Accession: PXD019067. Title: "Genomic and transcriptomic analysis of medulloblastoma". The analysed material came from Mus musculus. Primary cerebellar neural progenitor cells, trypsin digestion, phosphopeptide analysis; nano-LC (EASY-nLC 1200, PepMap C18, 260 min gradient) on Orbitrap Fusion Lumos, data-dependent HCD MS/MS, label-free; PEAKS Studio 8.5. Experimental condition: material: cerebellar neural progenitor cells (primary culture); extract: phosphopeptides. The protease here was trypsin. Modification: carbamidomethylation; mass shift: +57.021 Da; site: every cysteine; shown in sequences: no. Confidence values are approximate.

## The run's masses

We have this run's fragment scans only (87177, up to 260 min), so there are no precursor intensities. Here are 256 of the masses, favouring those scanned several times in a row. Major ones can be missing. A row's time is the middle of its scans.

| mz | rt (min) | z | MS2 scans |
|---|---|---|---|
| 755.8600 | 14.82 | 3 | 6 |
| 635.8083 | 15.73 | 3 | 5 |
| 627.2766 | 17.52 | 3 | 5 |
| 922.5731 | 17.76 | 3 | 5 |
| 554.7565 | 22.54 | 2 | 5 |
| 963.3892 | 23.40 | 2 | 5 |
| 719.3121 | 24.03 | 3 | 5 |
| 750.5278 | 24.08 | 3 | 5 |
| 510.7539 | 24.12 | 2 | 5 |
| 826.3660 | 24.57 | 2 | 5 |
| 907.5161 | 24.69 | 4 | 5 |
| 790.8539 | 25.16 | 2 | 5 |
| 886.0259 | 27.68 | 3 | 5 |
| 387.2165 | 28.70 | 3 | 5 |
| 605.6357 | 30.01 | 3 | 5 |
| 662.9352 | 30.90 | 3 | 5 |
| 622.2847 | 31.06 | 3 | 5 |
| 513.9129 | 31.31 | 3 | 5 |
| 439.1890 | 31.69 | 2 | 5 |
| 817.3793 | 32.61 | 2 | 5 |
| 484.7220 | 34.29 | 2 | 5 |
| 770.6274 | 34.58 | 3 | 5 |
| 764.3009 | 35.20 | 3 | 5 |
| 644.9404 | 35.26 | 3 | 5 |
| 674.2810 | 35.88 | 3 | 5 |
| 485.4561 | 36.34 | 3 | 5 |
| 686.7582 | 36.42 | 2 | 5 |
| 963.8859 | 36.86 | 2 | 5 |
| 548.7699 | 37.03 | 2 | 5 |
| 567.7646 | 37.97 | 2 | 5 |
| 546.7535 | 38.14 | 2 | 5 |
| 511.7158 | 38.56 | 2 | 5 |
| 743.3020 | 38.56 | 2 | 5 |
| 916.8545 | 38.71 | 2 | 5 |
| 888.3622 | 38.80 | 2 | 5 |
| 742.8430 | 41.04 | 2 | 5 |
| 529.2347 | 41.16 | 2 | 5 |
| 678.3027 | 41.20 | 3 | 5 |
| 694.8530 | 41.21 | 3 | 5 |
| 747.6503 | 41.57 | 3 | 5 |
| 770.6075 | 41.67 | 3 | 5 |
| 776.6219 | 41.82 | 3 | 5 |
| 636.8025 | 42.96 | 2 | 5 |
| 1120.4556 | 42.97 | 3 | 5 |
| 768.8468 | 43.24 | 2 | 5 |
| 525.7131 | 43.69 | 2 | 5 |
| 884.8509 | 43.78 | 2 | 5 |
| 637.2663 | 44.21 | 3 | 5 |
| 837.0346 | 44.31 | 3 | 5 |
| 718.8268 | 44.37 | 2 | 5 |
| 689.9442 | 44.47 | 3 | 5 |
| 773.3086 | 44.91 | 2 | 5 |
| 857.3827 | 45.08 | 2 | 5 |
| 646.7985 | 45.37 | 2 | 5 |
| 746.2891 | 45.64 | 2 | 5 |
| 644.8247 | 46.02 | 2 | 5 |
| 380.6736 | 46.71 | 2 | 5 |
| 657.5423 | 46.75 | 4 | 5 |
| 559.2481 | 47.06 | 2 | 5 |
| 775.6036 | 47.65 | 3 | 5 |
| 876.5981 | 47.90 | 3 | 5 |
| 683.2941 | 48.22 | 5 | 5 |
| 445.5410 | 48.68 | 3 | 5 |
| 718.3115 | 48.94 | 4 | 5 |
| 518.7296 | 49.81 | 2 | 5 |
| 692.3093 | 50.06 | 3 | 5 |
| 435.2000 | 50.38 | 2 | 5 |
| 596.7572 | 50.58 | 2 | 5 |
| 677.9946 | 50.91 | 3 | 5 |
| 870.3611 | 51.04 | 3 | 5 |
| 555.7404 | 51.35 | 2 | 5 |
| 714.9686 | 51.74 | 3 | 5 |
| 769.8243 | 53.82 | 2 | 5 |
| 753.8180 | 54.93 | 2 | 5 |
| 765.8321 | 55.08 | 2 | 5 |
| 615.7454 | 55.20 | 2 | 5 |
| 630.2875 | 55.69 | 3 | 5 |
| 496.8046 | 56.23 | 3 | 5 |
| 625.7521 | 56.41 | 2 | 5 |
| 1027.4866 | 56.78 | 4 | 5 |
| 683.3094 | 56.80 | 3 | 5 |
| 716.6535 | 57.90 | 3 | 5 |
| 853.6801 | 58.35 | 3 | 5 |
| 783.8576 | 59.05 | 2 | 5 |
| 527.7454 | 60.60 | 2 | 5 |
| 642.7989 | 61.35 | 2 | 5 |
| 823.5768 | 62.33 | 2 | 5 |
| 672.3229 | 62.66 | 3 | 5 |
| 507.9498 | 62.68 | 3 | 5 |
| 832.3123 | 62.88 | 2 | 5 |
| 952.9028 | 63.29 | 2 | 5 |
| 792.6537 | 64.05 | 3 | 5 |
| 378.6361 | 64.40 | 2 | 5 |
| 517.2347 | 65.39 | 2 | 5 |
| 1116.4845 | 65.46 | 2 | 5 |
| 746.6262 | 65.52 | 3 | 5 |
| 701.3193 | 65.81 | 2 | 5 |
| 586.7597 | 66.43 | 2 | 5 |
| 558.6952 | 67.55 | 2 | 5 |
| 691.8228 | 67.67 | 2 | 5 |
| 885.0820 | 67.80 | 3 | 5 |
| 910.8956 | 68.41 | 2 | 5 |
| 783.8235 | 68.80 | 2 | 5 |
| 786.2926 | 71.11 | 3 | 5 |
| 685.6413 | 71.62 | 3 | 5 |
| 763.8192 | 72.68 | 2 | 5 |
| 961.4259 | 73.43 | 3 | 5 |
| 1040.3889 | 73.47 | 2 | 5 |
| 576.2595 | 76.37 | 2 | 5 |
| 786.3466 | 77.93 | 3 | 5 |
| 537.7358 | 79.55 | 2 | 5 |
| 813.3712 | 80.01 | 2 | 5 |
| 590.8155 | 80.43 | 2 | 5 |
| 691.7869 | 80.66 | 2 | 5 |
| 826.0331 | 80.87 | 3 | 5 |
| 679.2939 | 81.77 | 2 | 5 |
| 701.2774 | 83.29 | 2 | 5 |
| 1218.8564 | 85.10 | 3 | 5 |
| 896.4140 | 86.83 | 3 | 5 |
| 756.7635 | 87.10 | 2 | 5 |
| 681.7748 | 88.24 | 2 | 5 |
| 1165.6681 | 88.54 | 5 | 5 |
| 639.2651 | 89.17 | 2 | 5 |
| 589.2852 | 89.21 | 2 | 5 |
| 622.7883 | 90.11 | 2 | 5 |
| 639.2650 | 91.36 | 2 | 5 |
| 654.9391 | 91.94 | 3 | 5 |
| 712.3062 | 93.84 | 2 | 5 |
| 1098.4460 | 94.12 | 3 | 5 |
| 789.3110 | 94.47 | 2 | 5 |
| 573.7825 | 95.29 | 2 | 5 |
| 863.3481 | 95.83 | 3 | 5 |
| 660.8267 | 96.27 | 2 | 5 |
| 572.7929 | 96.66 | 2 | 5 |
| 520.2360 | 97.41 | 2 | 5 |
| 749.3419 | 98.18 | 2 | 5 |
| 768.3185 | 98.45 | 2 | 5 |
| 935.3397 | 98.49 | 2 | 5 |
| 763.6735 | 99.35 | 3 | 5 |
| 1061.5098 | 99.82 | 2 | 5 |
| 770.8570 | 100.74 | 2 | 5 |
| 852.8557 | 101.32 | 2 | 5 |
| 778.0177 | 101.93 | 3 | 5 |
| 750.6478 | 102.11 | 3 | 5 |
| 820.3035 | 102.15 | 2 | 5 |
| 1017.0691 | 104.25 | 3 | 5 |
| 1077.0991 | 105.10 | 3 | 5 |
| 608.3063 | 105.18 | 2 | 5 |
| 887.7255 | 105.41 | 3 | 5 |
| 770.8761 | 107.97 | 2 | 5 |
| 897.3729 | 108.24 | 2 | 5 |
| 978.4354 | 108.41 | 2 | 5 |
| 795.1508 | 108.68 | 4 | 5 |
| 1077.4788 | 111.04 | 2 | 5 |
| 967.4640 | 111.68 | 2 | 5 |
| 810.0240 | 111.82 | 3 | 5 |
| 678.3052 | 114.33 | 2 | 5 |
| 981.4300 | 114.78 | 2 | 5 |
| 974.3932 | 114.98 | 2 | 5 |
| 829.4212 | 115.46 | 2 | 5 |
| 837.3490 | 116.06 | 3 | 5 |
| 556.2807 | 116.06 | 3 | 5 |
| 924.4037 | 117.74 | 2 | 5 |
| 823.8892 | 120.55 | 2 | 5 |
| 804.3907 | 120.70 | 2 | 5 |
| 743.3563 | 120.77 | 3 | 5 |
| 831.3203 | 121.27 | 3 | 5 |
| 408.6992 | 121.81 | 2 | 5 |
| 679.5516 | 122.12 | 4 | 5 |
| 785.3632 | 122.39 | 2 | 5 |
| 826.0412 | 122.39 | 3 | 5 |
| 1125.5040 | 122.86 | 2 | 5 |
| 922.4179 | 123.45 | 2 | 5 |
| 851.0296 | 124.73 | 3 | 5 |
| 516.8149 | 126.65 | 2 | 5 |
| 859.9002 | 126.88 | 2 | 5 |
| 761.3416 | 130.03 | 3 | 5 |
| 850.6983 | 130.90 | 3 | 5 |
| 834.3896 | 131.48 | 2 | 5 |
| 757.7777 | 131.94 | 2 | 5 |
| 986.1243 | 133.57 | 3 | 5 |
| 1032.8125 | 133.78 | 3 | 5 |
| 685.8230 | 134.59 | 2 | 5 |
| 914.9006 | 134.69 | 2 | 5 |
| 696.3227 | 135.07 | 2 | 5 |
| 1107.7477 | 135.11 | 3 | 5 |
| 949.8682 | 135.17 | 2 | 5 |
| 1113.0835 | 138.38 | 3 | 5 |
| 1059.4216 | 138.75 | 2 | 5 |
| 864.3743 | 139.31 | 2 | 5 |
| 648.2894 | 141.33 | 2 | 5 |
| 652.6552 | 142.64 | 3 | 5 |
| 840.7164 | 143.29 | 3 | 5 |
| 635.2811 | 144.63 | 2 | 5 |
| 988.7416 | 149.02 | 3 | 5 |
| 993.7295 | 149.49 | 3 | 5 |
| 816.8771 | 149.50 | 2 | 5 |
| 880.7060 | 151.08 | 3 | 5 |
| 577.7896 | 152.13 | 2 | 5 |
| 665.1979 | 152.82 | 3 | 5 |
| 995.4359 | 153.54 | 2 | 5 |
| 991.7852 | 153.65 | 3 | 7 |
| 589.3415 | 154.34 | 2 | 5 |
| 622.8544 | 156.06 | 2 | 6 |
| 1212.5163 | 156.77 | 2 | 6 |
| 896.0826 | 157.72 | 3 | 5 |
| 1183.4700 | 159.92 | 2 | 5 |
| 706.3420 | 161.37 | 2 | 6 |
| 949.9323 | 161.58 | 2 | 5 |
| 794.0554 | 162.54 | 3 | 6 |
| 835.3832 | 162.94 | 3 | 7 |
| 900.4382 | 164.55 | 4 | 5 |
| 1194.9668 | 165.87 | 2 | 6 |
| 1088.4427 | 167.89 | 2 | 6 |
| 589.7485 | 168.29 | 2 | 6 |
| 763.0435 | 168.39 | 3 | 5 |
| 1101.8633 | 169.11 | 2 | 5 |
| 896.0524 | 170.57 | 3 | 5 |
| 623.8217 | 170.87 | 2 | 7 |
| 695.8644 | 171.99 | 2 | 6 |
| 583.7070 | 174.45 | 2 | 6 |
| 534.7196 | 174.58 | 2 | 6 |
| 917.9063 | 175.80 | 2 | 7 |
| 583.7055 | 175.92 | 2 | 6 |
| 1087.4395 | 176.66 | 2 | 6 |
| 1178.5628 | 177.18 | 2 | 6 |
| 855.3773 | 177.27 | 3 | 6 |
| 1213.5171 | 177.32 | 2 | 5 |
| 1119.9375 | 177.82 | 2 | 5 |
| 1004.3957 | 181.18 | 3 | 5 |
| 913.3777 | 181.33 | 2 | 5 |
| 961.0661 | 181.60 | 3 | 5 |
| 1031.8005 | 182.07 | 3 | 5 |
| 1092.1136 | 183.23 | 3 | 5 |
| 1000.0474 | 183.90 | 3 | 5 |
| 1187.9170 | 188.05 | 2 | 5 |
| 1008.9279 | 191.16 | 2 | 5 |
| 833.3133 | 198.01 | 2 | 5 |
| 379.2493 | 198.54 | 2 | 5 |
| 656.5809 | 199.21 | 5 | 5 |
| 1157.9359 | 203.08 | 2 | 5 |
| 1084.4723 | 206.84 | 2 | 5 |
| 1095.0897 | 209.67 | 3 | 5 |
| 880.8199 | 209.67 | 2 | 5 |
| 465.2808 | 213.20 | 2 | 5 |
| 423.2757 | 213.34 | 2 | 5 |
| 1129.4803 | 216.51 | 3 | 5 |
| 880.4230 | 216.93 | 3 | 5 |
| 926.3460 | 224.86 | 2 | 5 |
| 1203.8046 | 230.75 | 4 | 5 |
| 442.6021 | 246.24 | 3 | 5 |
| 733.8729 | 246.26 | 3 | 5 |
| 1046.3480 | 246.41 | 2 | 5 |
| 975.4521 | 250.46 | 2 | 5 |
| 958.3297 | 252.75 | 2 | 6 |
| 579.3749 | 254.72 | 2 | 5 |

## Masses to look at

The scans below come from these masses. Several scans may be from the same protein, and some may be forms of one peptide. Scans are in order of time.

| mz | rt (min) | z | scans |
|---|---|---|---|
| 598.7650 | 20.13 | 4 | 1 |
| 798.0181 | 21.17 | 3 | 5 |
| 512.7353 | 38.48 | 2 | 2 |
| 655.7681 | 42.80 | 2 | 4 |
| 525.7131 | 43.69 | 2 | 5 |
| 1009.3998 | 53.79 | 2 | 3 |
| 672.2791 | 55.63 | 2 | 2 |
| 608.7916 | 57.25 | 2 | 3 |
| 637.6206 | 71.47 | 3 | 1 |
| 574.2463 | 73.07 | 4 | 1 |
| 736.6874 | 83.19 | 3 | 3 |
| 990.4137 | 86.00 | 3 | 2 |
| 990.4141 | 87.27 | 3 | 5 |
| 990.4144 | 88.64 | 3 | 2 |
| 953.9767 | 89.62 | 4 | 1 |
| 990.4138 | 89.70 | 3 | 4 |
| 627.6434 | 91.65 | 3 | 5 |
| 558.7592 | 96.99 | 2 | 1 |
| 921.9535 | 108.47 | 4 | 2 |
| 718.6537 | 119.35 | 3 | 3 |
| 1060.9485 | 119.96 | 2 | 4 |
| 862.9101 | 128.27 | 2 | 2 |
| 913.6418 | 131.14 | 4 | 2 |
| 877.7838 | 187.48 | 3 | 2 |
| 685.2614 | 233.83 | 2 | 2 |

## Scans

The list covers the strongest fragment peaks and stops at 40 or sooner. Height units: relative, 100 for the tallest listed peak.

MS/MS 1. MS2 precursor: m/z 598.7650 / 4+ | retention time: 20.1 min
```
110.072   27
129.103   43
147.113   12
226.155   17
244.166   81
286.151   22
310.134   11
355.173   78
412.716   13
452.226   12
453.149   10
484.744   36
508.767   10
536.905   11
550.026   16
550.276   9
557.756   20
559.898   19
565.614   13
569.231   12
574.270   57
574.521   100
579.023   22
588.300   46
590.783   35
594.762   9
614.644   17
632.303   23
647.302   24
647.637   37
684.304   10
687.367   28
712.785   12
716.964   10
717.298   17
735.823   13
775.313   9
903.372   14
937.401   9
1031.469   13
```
Fragment matches: {"147.113": "y1 +K", "244.166": "y2 +P", "588.300": "y5 +SQE", "687.367": "y6 +V", "412.716": "y7(2+) +H", "484.744": "y9(2+) +SG", "590.783": "y11(2+) +PD", "647.302": "y18(3+)", "286.151": "b2 +RE", "453.149": "b3 +S[+79.9663]", "775.313": "b7", "903.372": "b8 +Q", "1031.469": "b9 +K", "712.785": "b12(2+) +T[+79.9663]PD", "569.231": "b15(3+) +SGH", "716.964": "b19(3+)", "129.103": "y1-H2O", "226.155": "y2-H2O", "632.303": "y12-H3PO4(2+)", "355.173": "b3-H3PO4", "452.226": "b4-H3PO4", "557.756": "b10-H3PO4(2+)", "735.823": "b14-H3PO4(2+)", "574.270": "prec-H3PO4(4+)", "110.072": "H immonium", "574.521": "prec-H3PO4(4+) M+1", "647.637": "y18(3+) M+1", "717.298": "b19(3+) M+1"}
Best match: RES[+79.9663]PPAGQKT[+79.9663]PDSGHVSQEPK (0.99)
Source protein: Rap1 GTPase-activating protein 1 (Rap1gap, A2ALS5)

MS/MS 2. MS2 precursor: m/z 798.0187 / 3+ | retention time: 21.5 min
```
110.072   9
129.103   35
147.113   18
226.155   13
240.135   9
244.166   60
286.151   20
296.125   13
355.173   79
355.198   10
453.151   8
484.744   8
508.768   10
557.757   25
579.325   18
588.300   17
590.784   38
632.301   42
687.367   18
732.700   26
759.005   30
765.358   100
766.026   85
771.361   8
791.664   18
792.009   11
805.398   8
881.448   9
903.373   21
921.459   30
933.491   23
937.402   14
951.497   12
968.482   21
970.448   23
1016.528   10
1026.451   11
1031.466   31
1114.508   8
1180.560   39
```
The same neutral mass as scan 1, at another charge. The peaks in common include that scan's b8, b9, y1, y2, y5, y6, y9(2+) and y11(2+).
Fragment matches: {"147.113": "y1 +K", "244.166": "y2 +P", "588.300": "y5 +SQE", "687.367": "y6 +V", "881.448": "y8 +GH", "968.482": "y9 +S", "484.744": "y9(2+)", "1180.560": "y11 +PD", "590.784": "y11(2+)", "970.448": "y18(2+)", "286.151": "b2 +RE", "453.151": "b3 +S[+79.9663]", "903.373": "b8", "1031.466": "b9 +K", "129.103": "y1-H2O", "226.155": "y2-H2O", "355.198": "y3-H2O", "632.301": "y12-H3PO4(2+)", "921.459": "y18-H3PO4(2+)", "355.173": "b3-H3PO4", "805.398": "b8-H3PO4", "933.491": "b9-H3PO4", "1114.508": "b10-H3PO4", "557.757": "b10-H3PO4(2+)", "765.358": "prec-H3PO4(3+)", "792.009": "prec-H2O(3+)", "579.325": "internal PPAGQK", "110.072": "H immonium"}
Best match: RES[+79.9663]PPAGQKT[+79.9663]PDSGHVSQEPK (0.99)
Source protein: Rap1 GTPase-activating protein 1 (Rap1gap, A2ALS5)

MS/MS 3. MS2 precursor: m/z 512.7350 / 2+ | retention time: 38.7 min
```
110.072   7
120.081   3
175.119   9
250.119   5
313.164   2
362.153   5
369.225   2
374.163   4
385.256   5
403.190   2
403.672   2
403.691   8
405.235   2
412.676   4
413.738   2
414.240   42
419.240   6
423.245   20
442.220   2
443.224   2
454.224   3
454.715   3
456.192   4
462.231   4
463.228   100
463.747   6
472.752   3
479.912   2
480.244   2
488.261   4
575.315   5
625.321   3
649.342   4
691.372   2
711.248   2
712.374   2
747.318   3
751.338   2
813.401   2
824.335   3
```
Fragment matches: {"175.119": "y1 +R", "419.240": "y3 +PF", "362.153": "y5(2+) +HS[+79.9663]", "412.676": "y6(2+) +T", "456.192": "y7(2+) +S", "488.261": "y4-H3PO4", "625.321": "y5-H3PO4", "313.164": "y5-H3PO4(2+)", "403.672": "y6-H2O(2+)", "813.401": "y7-H3PO4", "463.747": "prec-H3PO4(2+)", "110.072": "H immonium", "120.081": "F immonium"}
Best match: LSTHS[+79.9663]PFR (0.99)
Source protein: Protein 4.1 (Epb41, P48193)

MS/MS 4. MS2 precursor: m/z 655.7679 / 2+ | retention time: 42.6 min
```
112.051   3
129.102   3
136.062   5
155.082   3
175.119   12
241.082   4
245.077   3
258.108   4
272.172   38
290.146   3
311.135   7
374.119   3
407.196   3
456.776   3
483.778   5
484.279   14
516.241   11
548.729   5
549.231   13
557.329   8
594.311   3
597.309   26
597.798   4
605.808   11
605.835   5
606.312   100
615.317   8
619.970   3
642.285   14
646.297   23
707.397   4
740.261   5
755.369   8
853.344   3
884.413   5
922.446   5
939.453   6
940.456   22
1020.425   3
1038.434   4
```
Fragment matches: {"175.119": "y1 +R", "290.146": "y2 +D", "516.241": "y4 +PE", "740.261": "y6 +GS[+79.9663]", "853.344": "y7 +L", "642.285": "y6-H3PO4", "755.369": "y7-H3PO4", "884.413": "y8-H3PO4", "311.135": "b3-H2O", "1038.434": "b10-H3PO4"}
Best match: EAQELGS[+79.9663]PEDR (0.99)
Source protein: Rho guanine nucleotide exchange factor 2 (Arhgef2, Q60875)

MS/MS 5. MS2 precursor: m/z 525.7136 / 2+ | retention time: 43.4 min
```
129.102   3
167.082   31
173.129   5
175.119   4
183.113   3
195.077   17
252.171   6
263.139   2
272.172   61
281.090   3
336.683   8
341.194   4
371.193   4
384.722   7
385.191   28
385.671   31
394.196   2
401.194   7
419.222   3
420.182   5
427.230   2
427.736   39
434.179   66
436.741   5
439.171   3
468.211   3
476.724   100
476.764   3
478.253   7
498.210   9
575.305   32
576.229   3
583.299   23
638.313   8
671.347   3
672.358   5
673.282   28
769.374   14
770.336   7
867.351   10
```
Fragment matches: {"175.119": "y1 +R", "272.172": "y2 +P", "439.171": "y3 +S[+79.9663]", "576.229": "y4 +H", "673.282": "y5 +P", "770.336": "y6 +P", "385.671": "y6(2+)", "281.090": "b2 +LS[+79.9663]", "341.194": "y3-H3PO4", "478.253": "y4-H3PO4", "575.305": "y5-H3PO4", "672.358": "y6-H3PO4", "336.683": "y6-H3PO4(2+)", "420.182": "y7-H3PO4(2+)", "183.113": "b2-H3PO4", "476.724": "prec-H3PO4(2+)"}
Best match: LS[+79.9663]PPHS[+79.9663]PR (0.99)
Source protein: Rho guanine nucleotide exchange factor 2 (Arhgef2, Q60875)

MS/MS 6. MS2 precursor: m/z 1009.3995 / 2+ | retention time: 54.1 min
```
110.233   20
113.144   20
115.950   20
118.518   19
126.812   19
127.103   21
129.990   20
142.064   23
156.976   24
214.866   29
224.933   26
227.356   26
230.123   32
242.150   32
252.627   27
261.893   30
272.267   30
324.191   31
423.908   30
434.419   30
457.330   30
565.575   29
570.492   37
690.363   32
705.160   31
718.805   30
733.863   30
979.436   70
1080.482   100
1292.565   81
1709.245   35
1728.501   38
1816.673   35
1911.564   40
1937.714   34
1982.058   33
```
Fragment matches: {"979.436": "y9", "1080.482": "y10 +T", "1292.565": "y12 +PD", "242.150": "b2 +LQ"}
Best match: LQDS[+79.9663]SDPDTGSEEEVSSR (0.35); alternatively LQDSS[+79.9663]DPDTGSEEEVSSR (0.25)
Source protein: Rho guanine nucleotide exchange factor 2 (Arhgef2, Q60875), if the peptide is right

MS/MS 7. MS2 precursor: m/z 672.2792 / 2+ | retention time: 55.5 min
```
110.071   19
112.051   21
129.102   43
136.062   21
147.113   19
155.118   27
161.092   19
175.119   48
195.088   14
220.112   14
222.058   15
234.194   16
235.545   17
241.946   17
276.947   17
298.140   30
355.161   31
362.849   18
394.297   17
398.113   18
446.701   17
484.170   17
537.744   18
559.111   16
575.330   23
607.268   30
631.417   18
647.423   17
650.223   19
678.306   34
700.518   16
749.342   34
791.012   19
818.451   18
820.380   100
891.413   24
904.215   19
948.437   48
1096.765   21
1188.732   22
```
Fragment matches: {"175.119": "y1 +R", "607.268": "y5", "678.306": "y6 +A", "749.342": "y7 +A", "820.380": "y8 +A", "891.413": "y9 +A", "948.437": "y10 +G", "298.140": "b3-H3PO4", "355.161": "b4-H3PO4"}
Best match: S[+79.9663]LDGAAAAESTDR (0.99)
Source protein: Protein 4.1 (Epb41, P48193)

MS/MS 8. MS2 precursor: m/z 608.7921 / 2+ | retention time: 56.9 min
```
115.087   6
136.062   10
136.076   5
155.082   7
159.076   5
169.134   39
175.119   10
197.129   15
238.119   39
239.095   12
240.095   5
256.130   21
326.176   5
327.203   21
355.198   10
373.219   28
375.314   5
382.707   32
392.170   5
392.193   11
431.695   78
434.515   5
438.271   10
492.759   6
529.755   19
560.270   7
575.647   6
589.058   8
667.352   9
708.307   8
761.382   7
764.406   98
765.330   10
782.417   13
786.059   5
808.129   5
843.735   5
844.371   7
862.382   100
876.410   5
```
Fragment matches: {"175.119": "y1 +R", "373.219": "y3 +PT", "708.307": "y6 +PGT[+79.9663]", "765.330": "y7 +G", "862.382": "y8 +P", "431.695": "y8(2+)", "529.755": "y10(2+) +PV", "159.076": "b2 +AS", "256.130": "b3 +P", "355.198": "b4 +V", "667.352": "y7-H3PO4", "764.406": "y8-H3PO4", "382.707": "y8-H3PO4(2+)", "238.119": "b3-H2O", "327.203": "a4", "155.082": "internal PG", "169.134": "internal PV-CO", "197.129": "internal PV"}
Best match: ASPVPGPGT[+79.9663]PTR (0.99)
Source protein: TBC1 domain family member 10B (Tbc1d10b, Q8BHL3)

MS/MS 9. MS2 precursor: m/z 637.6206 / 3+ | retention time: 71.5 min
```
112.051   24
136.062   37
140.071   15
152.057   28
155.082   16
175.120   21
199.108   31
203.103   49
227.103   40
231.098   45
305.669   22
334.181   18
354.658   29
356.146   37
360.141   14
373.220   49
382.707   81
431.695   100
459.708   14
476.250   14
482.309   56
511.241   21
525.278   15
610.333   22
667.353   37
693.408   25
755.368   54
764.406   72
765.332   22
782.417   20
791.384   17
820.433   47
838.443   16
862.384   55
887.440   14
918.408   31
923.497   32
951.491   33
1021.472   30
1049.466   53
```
Compared with scan 8, the neutral mass is about 694.27 Da heavier. Recurring here: that scan's y1, y3, y7, y8 and y8(2+). Shifted by that mass: that scan's b4 to 1049.466 (b9 here).
Fragment matches: {"175.120": "y1 +R", "373.220": "y3 +PT", "354.658": "y6(2+) +PGT[+79.9663]", "765.332": "y7 +G", "862.384": "y8 +P", "431.695": "y8(2+)", "231.098": "b2 +TE", "360.141": "b3 +E", "1049.466": "b9", "610.333": "y6-H3PO4", "305.669": "y6-H3PO4(2+)", "667.353": "y7-H3PO4", "334.181": "y7-H3PO4(2+)", "764.406": "y8-H3PO4", "382.707": "y8-H3PO4(2+)", "755.368": "b7-H3PO4", "951.491": "b9-H3PO4", "476.250": "b9-H3PO4(2+)", "203.103": "a2", "1021.472": "a9", "155.082": "internal PG", "199.108": "internal PT"}
Best match: TEEVRAS[+79.9663]PVPGPGT[+79.9663]PTR (0.98)
Source protein: TBC1 domain family member 10B (Tbc1d10b, Q8BHL3)

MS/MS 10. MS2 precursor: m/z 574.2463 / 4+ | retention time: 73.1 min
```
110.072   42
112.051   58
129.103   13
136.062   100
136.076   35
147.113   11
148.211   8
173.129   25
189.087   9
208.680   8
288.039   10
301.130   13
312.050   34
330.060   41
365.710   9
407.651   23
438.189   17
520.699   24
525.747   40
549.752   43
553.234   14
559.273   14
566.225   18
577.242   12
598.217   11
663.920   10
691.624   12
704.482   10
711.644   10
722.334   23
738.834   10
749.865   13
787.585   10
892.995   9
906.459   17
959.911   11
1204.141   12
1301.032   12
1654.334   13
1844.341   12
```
Fragment matches: {"147.113": "y1 +K", "301.130": "b2 +YH", "438.189": "b3 +H", "598.217": "b4 +C", "407.651": "b6(2+) +TD", "520.699": "b8(2+) +EP", "577.242": "b9(2+) +L", "129.103": "y1-H2O", "559.273": "y5-H3PO4", "722.334": "y6-H3PO4", "906.459": "y8-H3PO4", "549.752": "prec-H3PO4(4+)", "110.072": "H immonium", "136.076": "Y immonium"}
Best match: YHHCTDEPLHAIYDS[+79.9663]VEK (0.99)
Source protein: Asparagine synthetase [glutamine-hydrolyzing] (Asns, Q61024)

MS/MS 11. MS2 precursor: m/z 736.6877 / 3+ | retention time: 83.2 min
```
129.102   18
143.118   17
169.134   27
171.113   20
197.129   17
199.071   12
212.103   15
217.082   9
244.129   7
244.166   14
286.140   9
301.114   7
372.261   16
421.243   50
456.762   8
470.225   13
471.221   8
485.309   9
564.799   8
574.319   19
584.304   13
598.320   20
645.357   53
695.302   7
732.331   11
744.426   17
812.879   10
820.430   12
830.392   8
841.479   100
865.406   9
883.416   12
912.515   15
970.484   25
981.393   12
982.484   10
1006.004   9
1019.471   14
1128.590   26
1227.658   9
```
Fragment matches: {"244.166": "y2 +PK", "372.261": "y3 +K", "574.319": "y5 +SD", "645.357": "y6 +A", "744.426": "y7 +V", "841.479": "y8 +P", "421.243": "y8(2+)", "912.515": "y9 +A", "456.762": "y9(2+)", "1128.590": "y11 +SE", "564.799": "y11(2+)", "1227.658": "y12 +V", "812.879": "y15(2+) +S[+79.9663]TE", "1019.471": "y19(2+)", "171.113": "b2 +VA", "286.140": "b3 +D", "471.221": "b5 +GQ", "584.304": "b6 +I", "981.393": "b9 +S[+79.9663]TE", "129.102": "y1-H2O", "820.430": "y16-H3PO4(2+)", "970.484": "y19-H3PO4(2+)", "1006.004": "y20-H3PO4(2+)", "883.416": "b9-H3PO4", "982.484": "b10-H3PO4", "143.118": "a2", "169.134": "internal PV-CO", "197.129": "internal PV", "199.071": "internal SE-H2O", "217.082": "internal SE", "244.129": "internal DK", "301.114": "internal DGQ", "470.225": "internal PVASD", "598.320": "internal PVASDK"}
Best match: VADGQIS[+79.9663]TEVSEAPVASDKPK (0.75); alternatively VADGQIST[+79.9663]EVSEAPVASDKPK (0.20)
Source protein: Sodium- and chloride-dependent GABA transporter 1 (Slc6a1, P31648)

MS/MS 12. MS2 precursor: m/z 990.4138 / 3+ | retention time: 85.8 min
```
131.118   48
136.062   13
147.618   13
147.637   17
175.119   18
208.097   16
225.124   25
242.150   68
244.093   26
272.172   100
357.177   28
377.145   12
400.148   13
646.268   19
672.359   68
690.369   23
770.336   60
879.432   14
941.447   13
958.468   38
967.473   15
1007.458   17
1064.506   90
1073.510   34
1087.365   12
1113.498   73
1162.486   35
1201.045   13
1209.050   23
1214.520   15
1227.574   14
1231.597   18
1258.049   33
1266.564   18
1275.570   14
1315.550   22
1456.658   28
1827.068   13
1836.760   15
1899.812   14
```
Against scan 5, the neutral mass is about 1918.81 Da heavier. Shared peaks include that scan's y1, y2 and y6.
Fragment matches: {"175.119": "y1 +R", "272.172": "y2 +P", "770.336": "y6", "1162.486": "y20(2+)", "242.150": "b2 +LQ", "357.177": "b3 +D", "646.268": "b6 +SSD", "672.359": "y6-H3PO4", "1007.458": "y18-H3PO4(2+)", "1113.498": "y20-H3PO4(2+)", "1214.520": "y22-H3PO4(2+)", "1258.049": "y23-H3PO4(2+)", "1315.550": "y24-H3PO4(2+)", "225.124": "b2-NH3", "244.093": "internal QD"}
Best match: LQDSSDPDTGSEEEVSSRLS[+79.9663]PPHS[+79.9663]PR (0.65); alternatively LQDSSDPDTGSEEEVSS[+79.9663]RLSPPHS[+79.9663]PR (0.05); alternatively LQDSSDPDTGSEEEVS[+79.9663]SRLSPPHS[+79.9663]PR (0.05); alternatively LQDSSDPDTGS[+79.9663]EEEVSSRLSPPHS[+79.9663]PR (0.05)
Source protein: Rho guanine nucleotide exchange factor 2 (Arhgef2, Q60875)

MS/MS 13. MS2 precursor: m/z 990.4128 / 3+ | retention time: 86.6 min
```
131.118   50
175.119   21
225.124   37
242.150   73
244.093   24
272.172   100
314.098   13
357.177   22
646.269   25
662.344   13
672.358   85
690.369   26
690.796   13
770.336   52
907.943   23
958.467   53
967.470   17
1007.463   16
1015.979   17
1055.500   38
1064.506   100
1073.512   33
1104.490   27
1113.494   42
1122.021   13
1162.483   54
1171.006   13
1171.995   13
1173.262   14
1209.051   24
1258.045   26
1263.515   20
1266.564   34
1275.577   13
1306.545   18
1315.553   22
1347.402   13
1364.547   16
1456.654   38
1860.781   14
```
Against scan 5, the neutral mass is about 1918.80 Da heavier. The peaks in common include scan 5's y1, y2 and y6.
Fragment matches: {"175.119": "y1 +R", "272.172": "y2 +P", "770.336": "y6", "690.796": "y11(2+)", "1162.483": "y20(2+)", "1263.515": "y22(2+) +SD", "1364.547": "y24(2+) +DS", "242.150": "b2 +LQ", "357.177": "b3 +D", "646.269": "b6 +SSD", "672.358": "y6-H3PO4", "1007.463": "y18-H3PO4(2+)", "1113.494": "y20-H3PO4(2+)", "1171.006": "y21-H3PO4(2+)", "1258.045": "y23-H3PO4(2+)", "1315.553": "y24-H3PO4(2+)", "225.124": "b2-NH3", "244.093": "internal QD"}
Best match: LQDSSDPDTGSEEEVSSRLS[+79.9663]PPHS[+79.9663]PR (0.70); alternatively LQDSSDPDTGSEEEVS[+79.9663]SRLSPPHS[+79.9663]PR (0.10); alternatively LQDSSDPDTGSEEEVSS[+79.9663]RLSPPHS[+79.9663]PR (0.10)
Source protein: Rho guanine nucleotide exchange factor 2 (Arhgef2, Q60875)

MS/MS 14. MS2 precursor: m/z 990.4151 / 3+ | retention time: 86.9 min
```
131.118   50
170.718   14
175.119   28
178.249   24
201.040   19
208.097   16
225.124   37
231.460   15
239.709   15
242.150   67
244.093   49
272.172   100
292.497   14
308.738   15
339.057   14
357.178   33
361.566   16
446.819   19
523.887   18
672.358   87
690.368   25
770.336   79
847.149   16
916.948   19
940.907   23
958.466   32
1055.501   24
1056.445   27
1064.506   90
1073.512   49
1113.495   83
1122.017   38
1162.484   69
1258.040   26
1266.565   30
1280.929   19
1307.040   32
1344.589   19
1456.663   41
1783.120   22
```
Fragment matches: {"175.119": "y1 +R", "272.172": "y2 +P", "770.336": "y6", "1056.445": "y18(2+)", "1162.484": "y20(2+) +PD", "1307.040": "y23(2+) +SSD", "242.150": "b2 +LQ", "357.178": "b3 +D", "672.358": "y6-H3PO4", "1113.495": "y20-H3PO4(2+)", "1258.040": "y23-H3PO4(2+)", "225.124": "b2-NH3", "244.093": "internal QD"}
Best match: LQDSSDPDTGSEEEVSSRLS[+79.9663]PPHS[+79.9663]PR (0.40); alternatively LQDSSDPDT[+79.9663]GSEEEVSSRLSPPHS[+79.9663]PR (0.35)
Source protein: Rho guanine nucleotide exchange factor 2 (Arhgef2, Q60875), if the peptide is right

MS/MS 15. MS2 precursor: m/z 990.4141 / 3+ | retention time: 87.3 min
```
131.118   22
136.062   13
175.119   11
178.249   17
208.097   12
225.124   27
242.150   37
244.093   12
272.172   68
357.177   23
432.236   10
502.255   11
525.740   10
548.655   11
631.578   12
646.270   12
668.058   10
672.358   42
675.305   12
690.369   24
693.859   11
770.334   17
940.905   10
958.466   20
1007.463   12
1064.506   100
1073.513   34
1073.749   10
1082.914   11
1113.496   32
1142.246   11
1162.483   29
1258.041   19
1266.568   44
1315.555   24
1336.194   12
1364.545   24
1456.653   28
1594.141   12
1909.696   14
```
Against scan 5, this peptide measures about 1918.81 Da heavier. The peaks in common include scan 5's y1, y2 and y6.
Fragment matches: {"175.119": "y1 +R", "272.172": "y2 +P", "770.334": "y6", "1162.483": "y20(2+)", "1364.545": "y24(2+)", "242.150": "b2 +LQ", "357.177": "b3 +D", "646.270": "b6 +SSD", "672.358": "y6-H3PO4", "1007.463": "y18-H3PO4(2+)", "1113.496": "y20-H3PO4(2+)", "1258.041": "y23-H3PO4(2+)", "1315.555": "y24-H3PO4(2+)", "225.124": "b2-NH3", "244.093": "internal QD"}
Best match: LQDSSDPDTGSEEEVSSRLS[+79.9663]PPHS[+79.9663]PR (0.60); alternatively LQDSSDPDTGSEEEVSS[+79.9663]RLSPPHS[+79.9663]PR (0.10); alternatively LQDSSDPDTGSEEEVS[+79.9663]SRLSPPHS[+79.9663]PR (0.10); alternatively LQDSSDPDTGS[+79.9663]EEEVSSRLSPPHS[+79.9663]PR (0.05)
Source protein: Rho guanine nucleotide exchange factor 2 (Arhgef2, Q60875)

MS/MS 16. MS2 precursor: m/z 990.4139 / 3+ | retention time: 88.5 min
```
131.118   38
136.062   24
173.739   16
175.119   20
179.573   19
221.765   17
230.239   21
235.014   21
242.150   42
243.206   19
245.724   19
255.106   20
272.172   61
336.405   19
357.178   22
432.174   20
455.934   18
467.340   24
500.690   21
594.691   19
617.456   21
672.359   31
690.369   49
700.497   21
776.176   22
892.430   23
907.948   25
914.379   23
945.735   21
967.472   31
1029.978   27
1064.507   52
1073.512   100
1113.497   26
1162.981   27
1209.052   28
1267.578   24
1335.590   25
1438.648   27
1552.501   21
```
Fragment matches: {"175.119": "y1 +R", "272.172": "y2 +P", "690.369": "y6", "242.150": "b2 +LQ", "357.178": "b3 +D", "672.359": "y6-H2O", "967.472": "y18-H3PO4(2+)", "1073.512": "y20-H3PO4(2+)", "1113.497": "y20-H2O(2+)"}
Best match: LQDS[+79.9663]SDPDTGSEEEVSSRLS[+79.9663]PPHSPR (0.25); alternatively LQDSS[+79.9663]DPDTGSEEEVSSRLS[+79.9663]PPHSPR (0.25); alternatively LQDS[+79.9663]SDPDTGSEEEVSSRLSPPHS[+79.9663]PR (0.10); alternatively LQDSS[+79.9663]DPDTGSEEEVSSRLSPPHS[+79.9663]PR (0.05)
Source protein: Rho guanine nucleotide exchange factor 2 (Arhgef2, Q60875), if the peptide is right

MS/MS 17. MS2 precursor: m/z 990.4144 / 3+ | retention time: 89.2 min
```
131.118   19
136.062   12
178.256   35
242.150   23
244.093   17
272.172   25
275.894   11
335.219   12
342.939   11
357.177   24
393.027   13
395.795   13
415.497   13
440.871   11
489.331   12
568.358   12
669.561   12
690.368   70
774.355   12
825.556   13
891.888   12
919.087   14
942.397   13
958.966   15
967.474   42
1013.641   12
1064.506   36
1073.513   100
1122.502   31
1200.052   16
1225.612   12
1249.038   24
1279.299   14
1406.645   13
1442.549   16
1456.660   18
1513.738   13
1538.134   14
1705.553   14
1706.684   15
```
Fragment matches: {"272.172": "y2 +PR", "690.368": "y6", "1122.502": "y20(2+)", "242.150": "b2 +LQ", "357.177": "b3 +D", "967.474": "y18-H3PO4(2+)", "1073.513": "y20-H3PO4(2+)"}
Best match: LQDS[+79.9663]SDPDTGSEEEVSSRLS[+79.9663]PPHSPR (0.20); alternatively LQDSS[+79.9663]DPDTGSEEEVSSRLS[+79.9663]PPHSPR (0.15)
Source protein: Rho guanine nucleotide exchange factor 2 (Arhgef2, Q60875), if the peptide is right

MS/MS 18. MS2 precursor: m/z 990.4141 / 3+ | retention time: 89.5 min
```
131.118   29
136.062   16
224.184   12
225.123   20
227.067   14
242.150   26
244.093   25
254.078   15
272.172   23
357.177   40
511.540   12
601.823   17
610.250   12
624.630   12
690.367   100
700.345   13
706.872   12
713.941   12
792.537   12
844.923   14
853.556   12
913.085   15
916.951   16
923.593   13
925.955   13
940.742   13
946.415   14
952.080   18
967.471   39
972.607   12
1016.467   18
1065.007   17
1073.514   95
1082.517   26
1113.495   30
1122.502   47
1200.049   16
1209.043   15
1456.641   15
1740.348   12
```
Fragment matches: {"272.172": "y2 +PR", "690.367": "y6", "700.345": "y12(2+)", "1016.467": "y18(2+)", "1122.502": "y20(2+) +PD", "242.150": "b2 +LQ", "357.177": "b3 +D", "601.823": "y11-H3PO4(2+)", "844.923": "y15-H3PO4(2+)", "916.951": "y17-H3PO4(2+)", "967.471": "y18-H3PO4(2+)", "1073.514": "y20-H3PO4(2+)", "1113.495": "y20-H2O(2+)", "225.123": "b2-NH3", "244.093": "internal QD"}
Best match: LQDS[+79.9663]SDPDTGSEEEVSSRLS[+79.9663]PPHSPR (0.30); alternatively LQDSS[+79.9663]DPDTGSEEEVSSRLS[+79.9663]PPHSPR (0.30); alternatively LQDS[+79.9663]SDPDTGSEEEVSS[+79.9663]RLSPPHSPR (0.05); alternatively LQDS[+79.9663]SDPDTGSEEEVS[+79.9663]SRLSPPHSPR (0.05)
Source protein: Rho guanine nucleotide exchange factor 2 (Arhgef2, Q60875), if the peptide is right

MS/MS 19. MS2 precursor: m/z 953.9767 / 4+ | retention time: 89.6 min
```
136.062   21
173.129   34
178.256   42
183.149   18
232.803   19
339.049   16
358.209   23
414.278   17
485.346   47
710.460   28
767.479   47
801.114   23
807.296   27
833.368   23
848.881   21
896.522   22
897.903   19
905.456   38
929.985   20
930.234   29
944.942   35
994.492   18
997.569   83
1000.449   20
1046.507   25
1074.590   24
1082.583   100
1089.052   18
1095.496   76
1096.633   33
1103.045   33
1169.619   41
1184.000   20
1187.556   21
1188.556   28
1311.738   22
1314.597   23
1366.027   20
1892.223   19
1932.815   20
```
Fragment matches: {"485.346": "y4", "710.460": "y7 +PGA", "767.479": "y8 +G", "896.522": "y9 +E", "997.569": "y10 +T", "1096.633": "y11 +V", "1311.738": "y13 +SQ", "1074.590": "y22(2+)", "801.114": "y24(3+) +PR", "833.368": "b16(2+)", "1095.496": "b22(2+)", "1187.556": "b24(2+) +IA", "1314.597": "b14-H3PO4", "1046.507": "b22-H3PO4(2+)", "1103.045": "b23-H3PO4(2+)", "173.129": "a2"}
Best match: SLDGAAAAESTDRS[+79.9663]PRPTSAPAIAQSQVTEGPGAPIKK (0.50); alternatively S[+79.9663]LDGAAAAESTDRSPRPTSAPAIAQSQVTEGPGAPIKK (0.20); alternatively SLDGAAAAES[+79.9663]TDRSPRPTSAPAIAQSQVTEGPGAPIKK (0.10); alternatively SLDGAAAAEST[+79.9663]DRSPRPTSAPAIAQSQVTEGPGAPIKK (0.05)
Source protein: Protein 4.1 (Epb41, P48193)

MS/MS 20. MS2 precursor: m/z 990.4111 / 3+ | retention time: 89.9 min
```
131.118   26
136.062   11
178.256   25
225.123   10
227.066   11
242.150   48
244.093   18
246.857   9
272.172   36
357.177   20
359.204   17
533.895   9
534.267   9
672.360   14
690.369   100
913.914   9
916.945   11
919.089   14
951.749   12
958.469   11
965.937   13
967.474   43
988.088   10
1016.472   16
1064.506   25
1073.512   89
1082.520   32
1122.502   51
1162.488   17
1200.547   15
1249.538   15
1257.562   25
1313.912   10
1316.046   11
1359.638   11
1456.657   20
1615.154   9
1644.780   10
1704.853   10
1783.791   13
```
Fragment matches: {"272.172": "y2 +PR", "359.204": "y3 +S", "690.369": "y6 +PPH", "965.937": "y17(2+)", "1122.502": "y20(2+) +PDT", "242.150": "b2 +LQ", "357.177": "b3 +D", "672.360": "y6-H2O", "916.945": "y17-H3PO4(2+)", "967.474": "y18-H3PO4(2+)", "1073.512": "y20-H3PO4(2+)", "225.123": "b2-NH3", "244.093": "internal QD"}
Best match: LQDS[+79.9663]SDPDTGSEEEVSSRLS[+79.9663]PPHSPR (0.40); alternatively LQDSS[+79.9663]DPDTGSEEEVSSRLS[+79.9663]PPHSPR (0.25); alternatively LQDS[+79.9663]SDPDTGS[+79.9663]EEEVSSRLSPPHSPR (0.05)
Source protein: Rho guanine nucleotide exchange factor 2 (Arhgef2, Q60875), if the peptide is right

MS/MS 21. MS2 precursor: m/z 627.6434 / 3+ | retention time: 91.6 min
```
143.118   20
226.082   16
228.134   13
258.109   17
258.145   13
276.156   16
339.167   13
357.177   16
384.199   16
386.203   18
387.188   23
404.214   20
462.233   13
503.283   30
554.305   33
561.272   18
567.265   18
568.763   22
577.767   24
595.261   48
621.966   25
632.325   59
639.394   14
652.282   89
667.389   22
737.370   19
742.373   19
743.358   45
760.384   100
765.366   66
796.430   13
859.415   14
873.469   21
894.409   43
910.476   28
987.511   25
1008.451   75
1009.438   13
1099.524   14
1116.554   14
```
Fragment matches: {"276.156": "y2 +EK", "404.214": "y3 +Q", "503.283": "y4 +V", "632.325": "y5 +E", "760.384": "y6 +Q", "873.469": "y7 +I", "987.511": "y8 +N", "1116.554": "y9 +E", "595.261": "b5", "652.282": "b6 +G", "765.366": "b7 +I", "894.409": "b8 +E", "1008.451": "b9 +N", "561.272": "b10(2+) +I", "258.145": "y2-H2O", "386.203": "y3-H2O", "387.188": "y3-NH3", "742.373": "y6-H2O", "743.358": "y6-NH3", "1099.524": "y9-NH3", "384.199": "b4-H3PO4", "554.305": "b6-H3PO4", "667.389": "b7-H3PO4", "796.430": "b8-H3PO4", "910.476": "b9-H3PO4", "567.265": "a5", "737.370": "a7", "621.966": "prec-NH3(3+)", "228.134": "internal NI", "258.109": "internal QE", "339.167": "internal IEN-H2O", "357.177": "internal IEN"}
Best match: RSS[+79.9663]AIGIENIQEVQEK (0.55); alternatively RS[+79.9663]SAIGIENIQEVQEK (0.40)
Source protein: Rap1 GTPase-activating protein 1 (Rap1gap, A2ALS5)

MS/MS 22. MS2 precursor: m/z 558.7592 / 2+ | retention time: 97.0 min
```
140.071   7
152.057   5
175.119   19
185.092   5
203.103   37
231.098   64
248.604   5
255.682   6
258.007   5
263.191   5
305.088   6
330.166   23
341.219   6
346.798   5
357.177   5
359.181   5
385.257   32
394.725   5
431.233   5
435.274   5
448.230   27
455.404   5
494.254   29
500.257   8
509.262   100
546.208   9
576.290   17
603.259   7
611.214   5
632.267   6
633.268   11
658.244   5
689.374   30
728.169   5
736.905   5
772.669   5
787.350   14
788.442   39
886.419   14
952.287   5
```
Fragment matches: {"175.119": "y1 +R", "546.208": "y4 +GFS[+79.9663]", "787.350": "y6 +LQ", "886.419": "y7 +V", "231.098": "b2 +TE", "330.166": "b3 +V", "448.230": "y4-H3PO4", "576.290": "y5-H3PO4", "689.374": "y6-H3PO4", "788.442": "y7-H3PO4", "394.725": "y7-H3PO4(2+)", "203.103": "a2", "341.219": "internal VLQ"}
Best match: TEVLQGFS[+79.9663]R (0.99)
Source protein: Rap1 GTPase-activating protein 1 (Rap1gap, A2ALS5)

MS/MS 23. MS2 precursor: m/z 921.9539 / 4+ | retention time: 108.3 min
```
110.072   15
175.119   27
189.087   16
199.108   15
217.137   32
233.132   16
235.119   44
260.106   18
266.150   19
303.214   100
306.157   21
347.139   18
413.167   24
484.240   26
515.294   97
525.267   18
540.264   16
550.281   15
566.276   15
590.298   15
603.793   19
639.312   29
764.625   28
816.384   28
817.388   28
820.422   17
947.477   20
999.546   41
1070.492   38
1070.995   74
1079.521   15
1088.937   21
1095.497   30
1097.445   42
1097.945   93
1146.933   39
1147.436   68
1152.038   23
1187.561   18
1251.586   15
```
Fragment matches: {"1095.497": "b22(2+)", "1152.038": "b23(2+) +I", "1187.561": "b24(2+) +A", "1251.586": "b25(2+) +Q", "639.312": "b8-H3PO4"}
Best match: S[+79.9663]LDGAAAAESTDRSPRPTSAPAIAQSQVTEGPGAPIK (0.30); alternatively SLDGAAAAESTDRS[+79.9663]PRPTSAPAIAQSQVTEGPGAPIK (0.15); alternatively SLDGAAAAESTDRSPRPTS[+79.9663]APAIAQSQVTEGPGAPIK (0.05)
Source protein: Protein 4.1 (Epb41, P48193), if the peptide is right

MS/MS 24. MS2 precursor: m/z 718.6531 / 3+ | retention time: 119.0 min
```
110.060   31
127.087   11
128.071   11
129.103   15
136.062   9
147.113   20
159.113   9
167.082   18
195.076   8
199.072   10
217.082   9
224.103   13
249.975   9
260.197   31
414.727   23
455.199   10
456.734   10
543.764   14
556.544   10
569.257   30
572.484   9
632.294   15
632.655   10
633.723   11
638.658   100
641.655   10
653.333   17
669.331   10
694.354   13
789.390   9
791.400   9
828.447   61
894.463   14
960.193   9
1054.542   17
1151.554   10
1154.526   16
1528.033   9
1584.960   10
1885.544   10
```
Fragment matches: {"147.113": "y1 +K", "260.197": "y2 +I", "828.447": "y7", "414.727": "y7(2+)", "1054.542": "y9 +PE", "129.103": "y1-H2O", "789.390": "y14-H3PO4(2+)", "894.463": "y16-H3PO4(2+)", "569.257": "internal PQLDD"}
Best match: TS[+79.9663]PLKDNPS[+79.9663]PEPQLDDIK (0.80); alternatively T[+79.9663]SPLKDNPS[+79.9663]PEPQLDDIK (0.10)
Source protein: ELL-associated factor 1 (Eaf1, Q9D4C5)

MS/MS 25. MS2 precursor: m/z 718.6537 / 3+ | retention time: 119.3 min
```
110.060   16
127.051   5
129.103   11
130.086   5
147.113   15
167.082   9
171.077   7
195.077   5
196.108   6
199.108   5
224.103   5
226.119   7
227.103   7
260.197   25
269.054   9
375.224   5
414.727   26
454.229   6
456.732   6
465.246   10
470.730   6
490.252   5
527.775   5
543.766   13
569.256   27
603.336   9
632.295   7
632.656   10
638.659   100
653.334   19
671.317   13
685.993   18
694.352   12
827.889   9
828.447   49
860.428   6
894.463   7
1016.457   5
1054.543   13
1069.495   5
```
Fragment matches: {"147.113": "y1 +K", "260.197": "y2 +I", "375.224": "y3 +D", "490.252": "y4 +D", "603.336": "y5 +L", "828.447": "y7 +PQ", "414.727": "y7(2+)", "1054.543": "y9 +PE", "527.775": "y9(2+)", "269.054": "b2 +TS[+79.9663]", "129.103": "y1-H2O", "130.086": "y1-NH3", "470.730": "y8-NH3(2+)", "894.463": "y16-H3PO4(2+)", "171.077": "b2-H3PO4", "685.993": "prec-H3PO4(3+)", "454.229": "internal PQLD", "569.256": "internal PQLDD"}
Best match: TS[+79.9663]PLKDNPS[+79.9663]PEPQLDDIK (0.85)
Source protein: ELL-associated factor 1 (Eaf1, Q9D4C5)

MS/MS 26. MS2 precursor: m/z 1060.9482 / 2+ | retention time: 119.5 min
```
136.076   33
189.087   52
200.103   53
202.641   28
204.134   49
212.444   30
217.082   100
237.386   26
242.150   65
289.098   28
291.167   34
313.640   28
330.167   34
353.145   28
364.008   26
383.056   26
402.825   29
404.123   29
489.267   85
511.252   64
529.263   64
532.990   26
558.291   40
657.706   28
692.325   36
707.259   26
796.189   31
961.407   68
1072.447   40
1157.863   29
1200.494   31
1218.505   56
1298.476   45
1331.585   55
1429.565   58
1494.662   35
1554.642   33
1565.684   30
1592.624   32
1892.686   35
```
Fragment matches: {"204.134": "y2 +GK", "291.167": "y3 +S", "489.267": "y5 +PT", "1429.565": "y12", "1592.624": "y13 +Y", "217.082": "b2 +SE", "330.167": "b3 +L", "529.263": "b5 +QA", "692.325": "b6 +Y", "558.291": "y6-H3PO4", "961.407": "y9-H3PO4", "1218.505": "y11-H3PO4", "1298.476": "y11-H2O", "1331.585": "y12-H3PO4", "1494.662": "y13-H3PO4", "1565.684": "y14-H3PO4", "511.252": "b5-H2O", "189.087": "a2", "200.103": "internal QA", "242.150": "internal LQ", "289.098": "internal QC", "404.123": "internal CQD", "136.076": "Y immonium"}
Best match: SELQAYIEQCQDS[+79.9663]PTSGK (0.99)
Source protein: Mucolipin-1 (Mcoln1, Q99J21)

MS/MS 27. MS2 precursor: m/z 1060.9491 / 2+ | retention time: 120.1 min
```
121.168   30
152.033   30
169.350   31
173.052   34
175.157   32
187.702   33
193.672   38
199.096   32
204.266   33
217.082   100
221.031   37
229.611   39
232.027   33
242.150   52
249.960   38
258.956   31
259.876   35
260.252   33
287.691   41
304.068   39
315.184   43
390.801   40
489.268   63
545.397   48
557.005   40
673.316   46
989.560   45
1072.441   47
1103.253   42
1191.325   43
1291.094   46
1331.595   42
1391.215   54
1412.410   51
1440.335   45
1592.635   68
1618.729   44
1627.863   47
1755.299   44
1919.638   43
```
The same precursor as scan 26. Shared peaks include scan 26's b2, y5 and y13.
Fragment matches: {"489.268": "y5", "1592.635": "y13", "217.082": "b2 +SE", "673.316": "y7-H3PO4", "1331.595": "y12-H3PO4"}
Best match: SELQAYIEQCQDS[+79.9663]PTSGK (0.90)
Source protein: Mucolipin-1 (Mcoln1, Q99J21)

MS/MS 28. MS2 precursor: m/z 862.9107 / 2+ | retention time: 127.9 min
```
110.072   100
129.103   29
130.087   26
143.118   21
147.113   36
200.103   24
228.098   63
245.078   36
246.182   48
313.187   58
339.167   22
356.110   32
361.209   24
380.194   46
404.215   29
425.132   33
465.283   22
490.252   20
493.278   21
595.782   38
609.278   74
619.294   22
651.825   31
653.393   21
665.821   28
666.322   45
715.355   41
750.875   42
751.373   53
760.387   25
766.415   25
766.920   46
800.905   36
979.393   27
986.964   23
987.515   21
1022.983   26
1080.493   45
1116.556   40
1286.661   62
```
Fragment matches: {"147.113": "y1 +K", "404.215": "y3 +QE", "760.387": "y6 +QEV", "987.515": "y8 +NI", "1116.556": "y9 +E", "1286.661": "y11 +GI", "129.103": "y1-H2O", "130.087": "y1-NH3", "228.098": "b3-H3PO4"}
Best match: S[+79.9663]SAIGIENIQEVQEK (0.55); alternatively SS[+79.9663]AIGIENIQEVQEK (0.40)
Source protein: Rap1 GTPase-activating protein 1 (Rap1gap, A2ALS5)

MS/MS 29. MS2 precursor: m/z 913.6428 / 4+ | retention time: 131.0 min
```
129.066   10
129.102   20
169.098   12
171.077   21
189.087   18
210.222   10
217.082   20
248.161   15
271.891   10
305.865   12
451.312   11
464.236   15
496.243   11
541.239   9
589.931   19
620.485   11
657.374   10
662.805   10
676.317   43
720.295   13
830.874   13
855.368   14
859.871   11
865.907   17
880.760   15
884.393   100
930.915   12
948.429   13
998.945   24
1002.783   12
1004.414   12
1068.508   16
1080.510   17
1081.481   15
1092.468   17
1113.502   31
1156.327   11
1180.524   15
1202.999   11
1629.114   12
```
Fragment matches: {"248.161": "y2 +TK", "464.236": "y4 +SE", "676.317": "y6 +PD", "884.393": "y15(2+)", "589.931": "y15(3+)", "948.429": "y16(2+) +Q", "998.945": "y17(2+) +T", "217.082": "b2 +TD", "129.102": "y1-H2O", "496.243": "b5-H3PO4", "189.087": "a2", "169.098": "internal PA"}
Best match: TDPS[+79.9663]LDLHSLSS[+79.9663]IETQPAQEEHREDPDSETK (0.15); alternatively TDPS[+79.9663]LDLHSLS[+79.9663]SIETQPAQEEHREDPDSETK (0.15); alternatively TDPS[+79.9663]LDLHS[+79.9663]LSSIETQPAQEEHREDPDSETK (0.15); alternatively TDPSLDLHS[+79.9663]LSS[+79.9663]IETQPAQEEHREDPDSETK (0.15)
Source protein: Protein 4.1 (Epb41, P48193), if the peptide is right

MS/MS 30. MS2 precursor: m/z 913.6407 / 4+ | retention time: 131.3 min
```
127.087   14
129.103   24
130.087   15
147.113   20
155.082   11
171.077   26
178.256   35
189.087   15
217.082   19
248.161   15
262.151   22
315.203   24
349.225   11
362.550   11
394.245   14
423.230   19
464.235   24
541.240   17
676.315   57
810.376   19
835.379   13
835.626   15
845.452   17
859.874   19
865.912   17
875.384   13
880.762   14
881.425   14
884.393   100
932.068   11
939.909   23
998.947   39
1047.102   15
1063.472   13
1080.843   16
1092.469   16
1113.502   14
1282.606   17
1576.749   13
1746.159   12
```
Fragment matches: {"147.113": "y1 +K", "248.161": "y2 +T", "464.235": "y4 +SE", "676.315": "y6 +PD", "884.393": "y15(2+)", "998.947": "y17(2+) +TQ", "1063.472": "y18(2+) +E", "217.082": "b2 +TD", "129.103": "y1-H2O", "130.087": "y1-NH3", "875.384": "y15-H2O(2+)", "939.909": "y16-NH3(2+)", "189.087": "a2"}
Best match: TDPS[+79.9663]LDLHSLS[+79.9663]SIETQPAQEEHREDPDSETK (0.20); alternatively TDPS[+79.9663]LDLHS[+79.9663]LSSIETQPAQEEHREDPDSETK (0.20); alternatively TDPS[+79.9663]LDLHSLSS[+79.9663]IETQPAQEEHREDPDSETK (0.15); alternatively TDPSLDLHS[+79.9663]LS[+79.9663]SIETQPAQEEHREDPDSETK (0.15)
Source protein: Protein 4.1 (Epb41, P48193), if the peptide is right

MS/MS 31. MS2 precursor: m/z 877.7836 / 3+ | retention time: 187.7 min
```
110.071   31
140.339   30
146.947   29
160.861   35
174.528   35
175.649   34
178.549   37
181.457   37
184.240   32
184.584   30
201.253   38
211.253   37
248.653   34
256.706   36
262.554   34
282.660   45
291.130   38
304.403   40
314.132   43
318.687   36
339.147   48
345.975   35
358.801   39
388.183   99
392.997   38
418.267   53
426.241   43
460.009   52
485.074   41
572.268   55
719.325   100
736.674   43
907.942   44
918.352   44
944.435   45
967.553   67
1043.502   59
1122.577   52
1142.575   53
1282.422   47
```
Fragment matches: {"291.130": "y3 +TGN", "388.183": "y4 +P", "572.268": "y6 +PS", "719.325": "b7", "944.435": "b10 +PGA", "1043.502": "b11 +V", "1142.575": "b12 +V", "1122.577": "b23(2+)", "110.071": "H immonium"}
Best match: RAS[+79.9663]AGPVPGAVVIAEGLHPSLPSPTGN (0.90)
Source protein: TBC1 domain family member 10B (Tbc1d10b, Q8BHL3)

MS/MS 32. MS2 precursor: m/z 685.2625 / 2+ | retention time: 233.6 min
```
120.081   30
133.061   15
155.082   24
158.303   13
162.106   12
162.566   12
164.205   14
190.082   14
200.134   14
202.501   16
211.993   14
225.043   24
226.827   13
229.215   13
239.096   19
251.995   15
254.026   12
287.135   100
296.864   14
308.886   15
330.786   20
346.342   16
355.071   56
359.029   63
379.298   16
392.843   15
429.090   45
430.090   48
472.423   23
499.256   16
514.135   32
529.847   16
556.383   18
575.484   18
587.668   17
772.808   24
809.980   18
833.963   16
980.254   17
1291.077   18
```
Fragment matches: {"133.061": "y1 +N", "190.082": "y2 +G", "287.135": "y3 +P"}
Best match: [-17.0265]-QPSCSYS[+79.9663]PLPGN (0.70); alternatively [-17.0265]-QPSCS[+79.9663]YSPLPGN (0.10)
Source protein: Eukaryotic translation initiation factor 2-alpha kinase 3 (Eif2ak3, Q9Z2B5)

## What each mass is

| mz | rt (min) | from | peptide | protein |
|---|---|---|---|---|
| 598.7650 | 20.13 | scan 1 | RES[+79.9663]PPAGQKT[+79.9663]PDSGHVSQEPK | Rap1gap |
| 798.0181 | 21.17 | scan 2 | RES[+79.9663]PPAGQKT[+79.9663]PDSGHVSQEPK | Rap1gap |
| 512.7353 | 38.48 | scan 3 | LSTHS[+79.9663]PFR | Epb41 |
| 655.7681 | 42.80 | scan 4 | EAQELGS[+79.9663]PEDR | Arhgef2 |
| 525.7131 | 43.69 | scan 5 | LS[+79.9663]PPHS[+79.9663]PR | Arhgef2 |
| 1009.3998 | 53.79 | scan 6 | LQDS[+79.9663]SDPDTGSEEEVSSR (only a guess) | Arhgef2, if the peptide is right |
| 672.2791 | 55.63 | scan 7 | S[+79.9663]LDGAAAAESTDR | Epb41 |
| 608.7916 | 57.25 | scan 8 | ASPVPGPGT[+79.9663]PTR | Tbc1d10b |
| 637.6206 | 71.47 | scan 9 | TEEVRAS[+79.9663]PVPGPGT[+79.9663]PTR | Tbc1d10b |
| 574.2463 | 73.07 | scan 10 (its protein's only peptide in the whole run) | YHHCTDEPLHAIYDS[+79.9663]VEK | Asns (rests on one peptide) |
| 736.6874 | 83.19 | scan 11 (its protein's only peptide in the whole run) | VADGQIS[+79.9663]TEVSEAPVASDKPK (site uncertain) | Slc6a1 (rests on one peptide) |
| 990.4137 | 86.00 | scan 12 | LQDSSDPDTGSEEEVSSRLS[+79.9663]PPHS[+79.9663]PR (site uncertain) | Arhgef2 |
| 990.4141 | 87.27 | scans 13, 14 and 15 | LQDSSDPDTGSEEEVSSRLS[+79.9663]PPHS[+79.9663]PR (site uncertain) | Arhgef2 |
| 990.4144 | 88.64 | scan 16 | LQDS[+79.9663]SDPDTGSEEEVSSRLS[+79.9663]PPHSPR (only a guess) | Arhgef2, if the peptide is right |
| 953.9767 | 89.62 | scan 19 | SLDGAAAAESTDRS[+79.9663]PRPTSAPAIAQSQVTEGPGAPIKK (site uncertain) | Epb41 |
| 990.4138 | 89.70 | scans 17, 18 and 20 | LQDS[+79.9663]SDPDTGSEEEVSSRLS[+79.9663]PPHSPR (only a guess) | Arhgef2, if the peptide is right |
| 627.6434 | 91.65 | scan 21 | RSS[+79.9663]AIGIENIQEVQEK (site uncertain) | Rap1gap |
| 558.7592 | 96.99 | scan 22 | TEVLQGFS[+79.9663]R | Rap1gap |
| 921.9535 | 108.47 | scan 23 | S[+79.9663]LDGAAAAESTDRSPRPTSAPAIAQSQVTEGPGAPIK (only a guess) | Epb41, if the peptide is right |
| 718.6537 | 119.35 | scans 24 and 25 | TS[+79.9663]PLKDNPS[+79.9663]PEPQLDDIK | Eaf1 |
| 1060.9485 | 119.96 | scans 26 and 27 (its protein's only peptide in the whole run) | SELQAYIEQCQDS[+79.9663]PTSGK | Mcoln1 (rests on one peptide) |
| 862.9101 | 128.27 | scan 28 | S[+79.9663]SAIGIENIQEVQEK (site uncertain) | Rap1gap |
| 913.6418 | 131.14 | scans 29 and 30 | TDPS[+79.9663]LDLHSLS[+79.9663]SIETQPAQEEHREDPDSETK (only a guess) | Epb41, if the peptide is right |
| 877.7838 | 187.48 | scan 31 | RAS[+79.9663]AGPVPGAVVIAEGLHPSLPSPTGN | Tbc1d10b |
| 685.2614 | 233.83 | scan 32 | [-17.0265]-QPSCSYS[+79.9663]PLPGN (site uncertain) | Eif2ak3 |

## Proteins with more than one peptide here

- Scans 1, 2, 21, 22 and 28: 4 peptides of Rap1 GTPase-activating protein 1 (Rap1gap, A2ALS5). These scans cover residues 497-533 and 559-567 of its 663 residues.
- Scans 3, 7 and 19: 3 peptides of Protein 4.1 (Epb41, P48193). These scans cover residues 543-580 and 702-709 of its 858 residues. Scans 23, 29 and 30 may belong here too.
- Scans 4, 5, 12, 13 and 15: 3 peptides of Rho guanine nucleotide exchange factor 2 (Arhgef2, Q60875). These scans cover residues 925-961 of its 985 residues. Scans 6, 14, 16, 17, 18 and 20 may belong here too.
- Scans 8, 9 and 31: 3 peptides of TBC1 domain family member 10B (Tbc1d10b, Q8BHL3). These scans cover residues 123-139 and 671-697 of its 798 residues.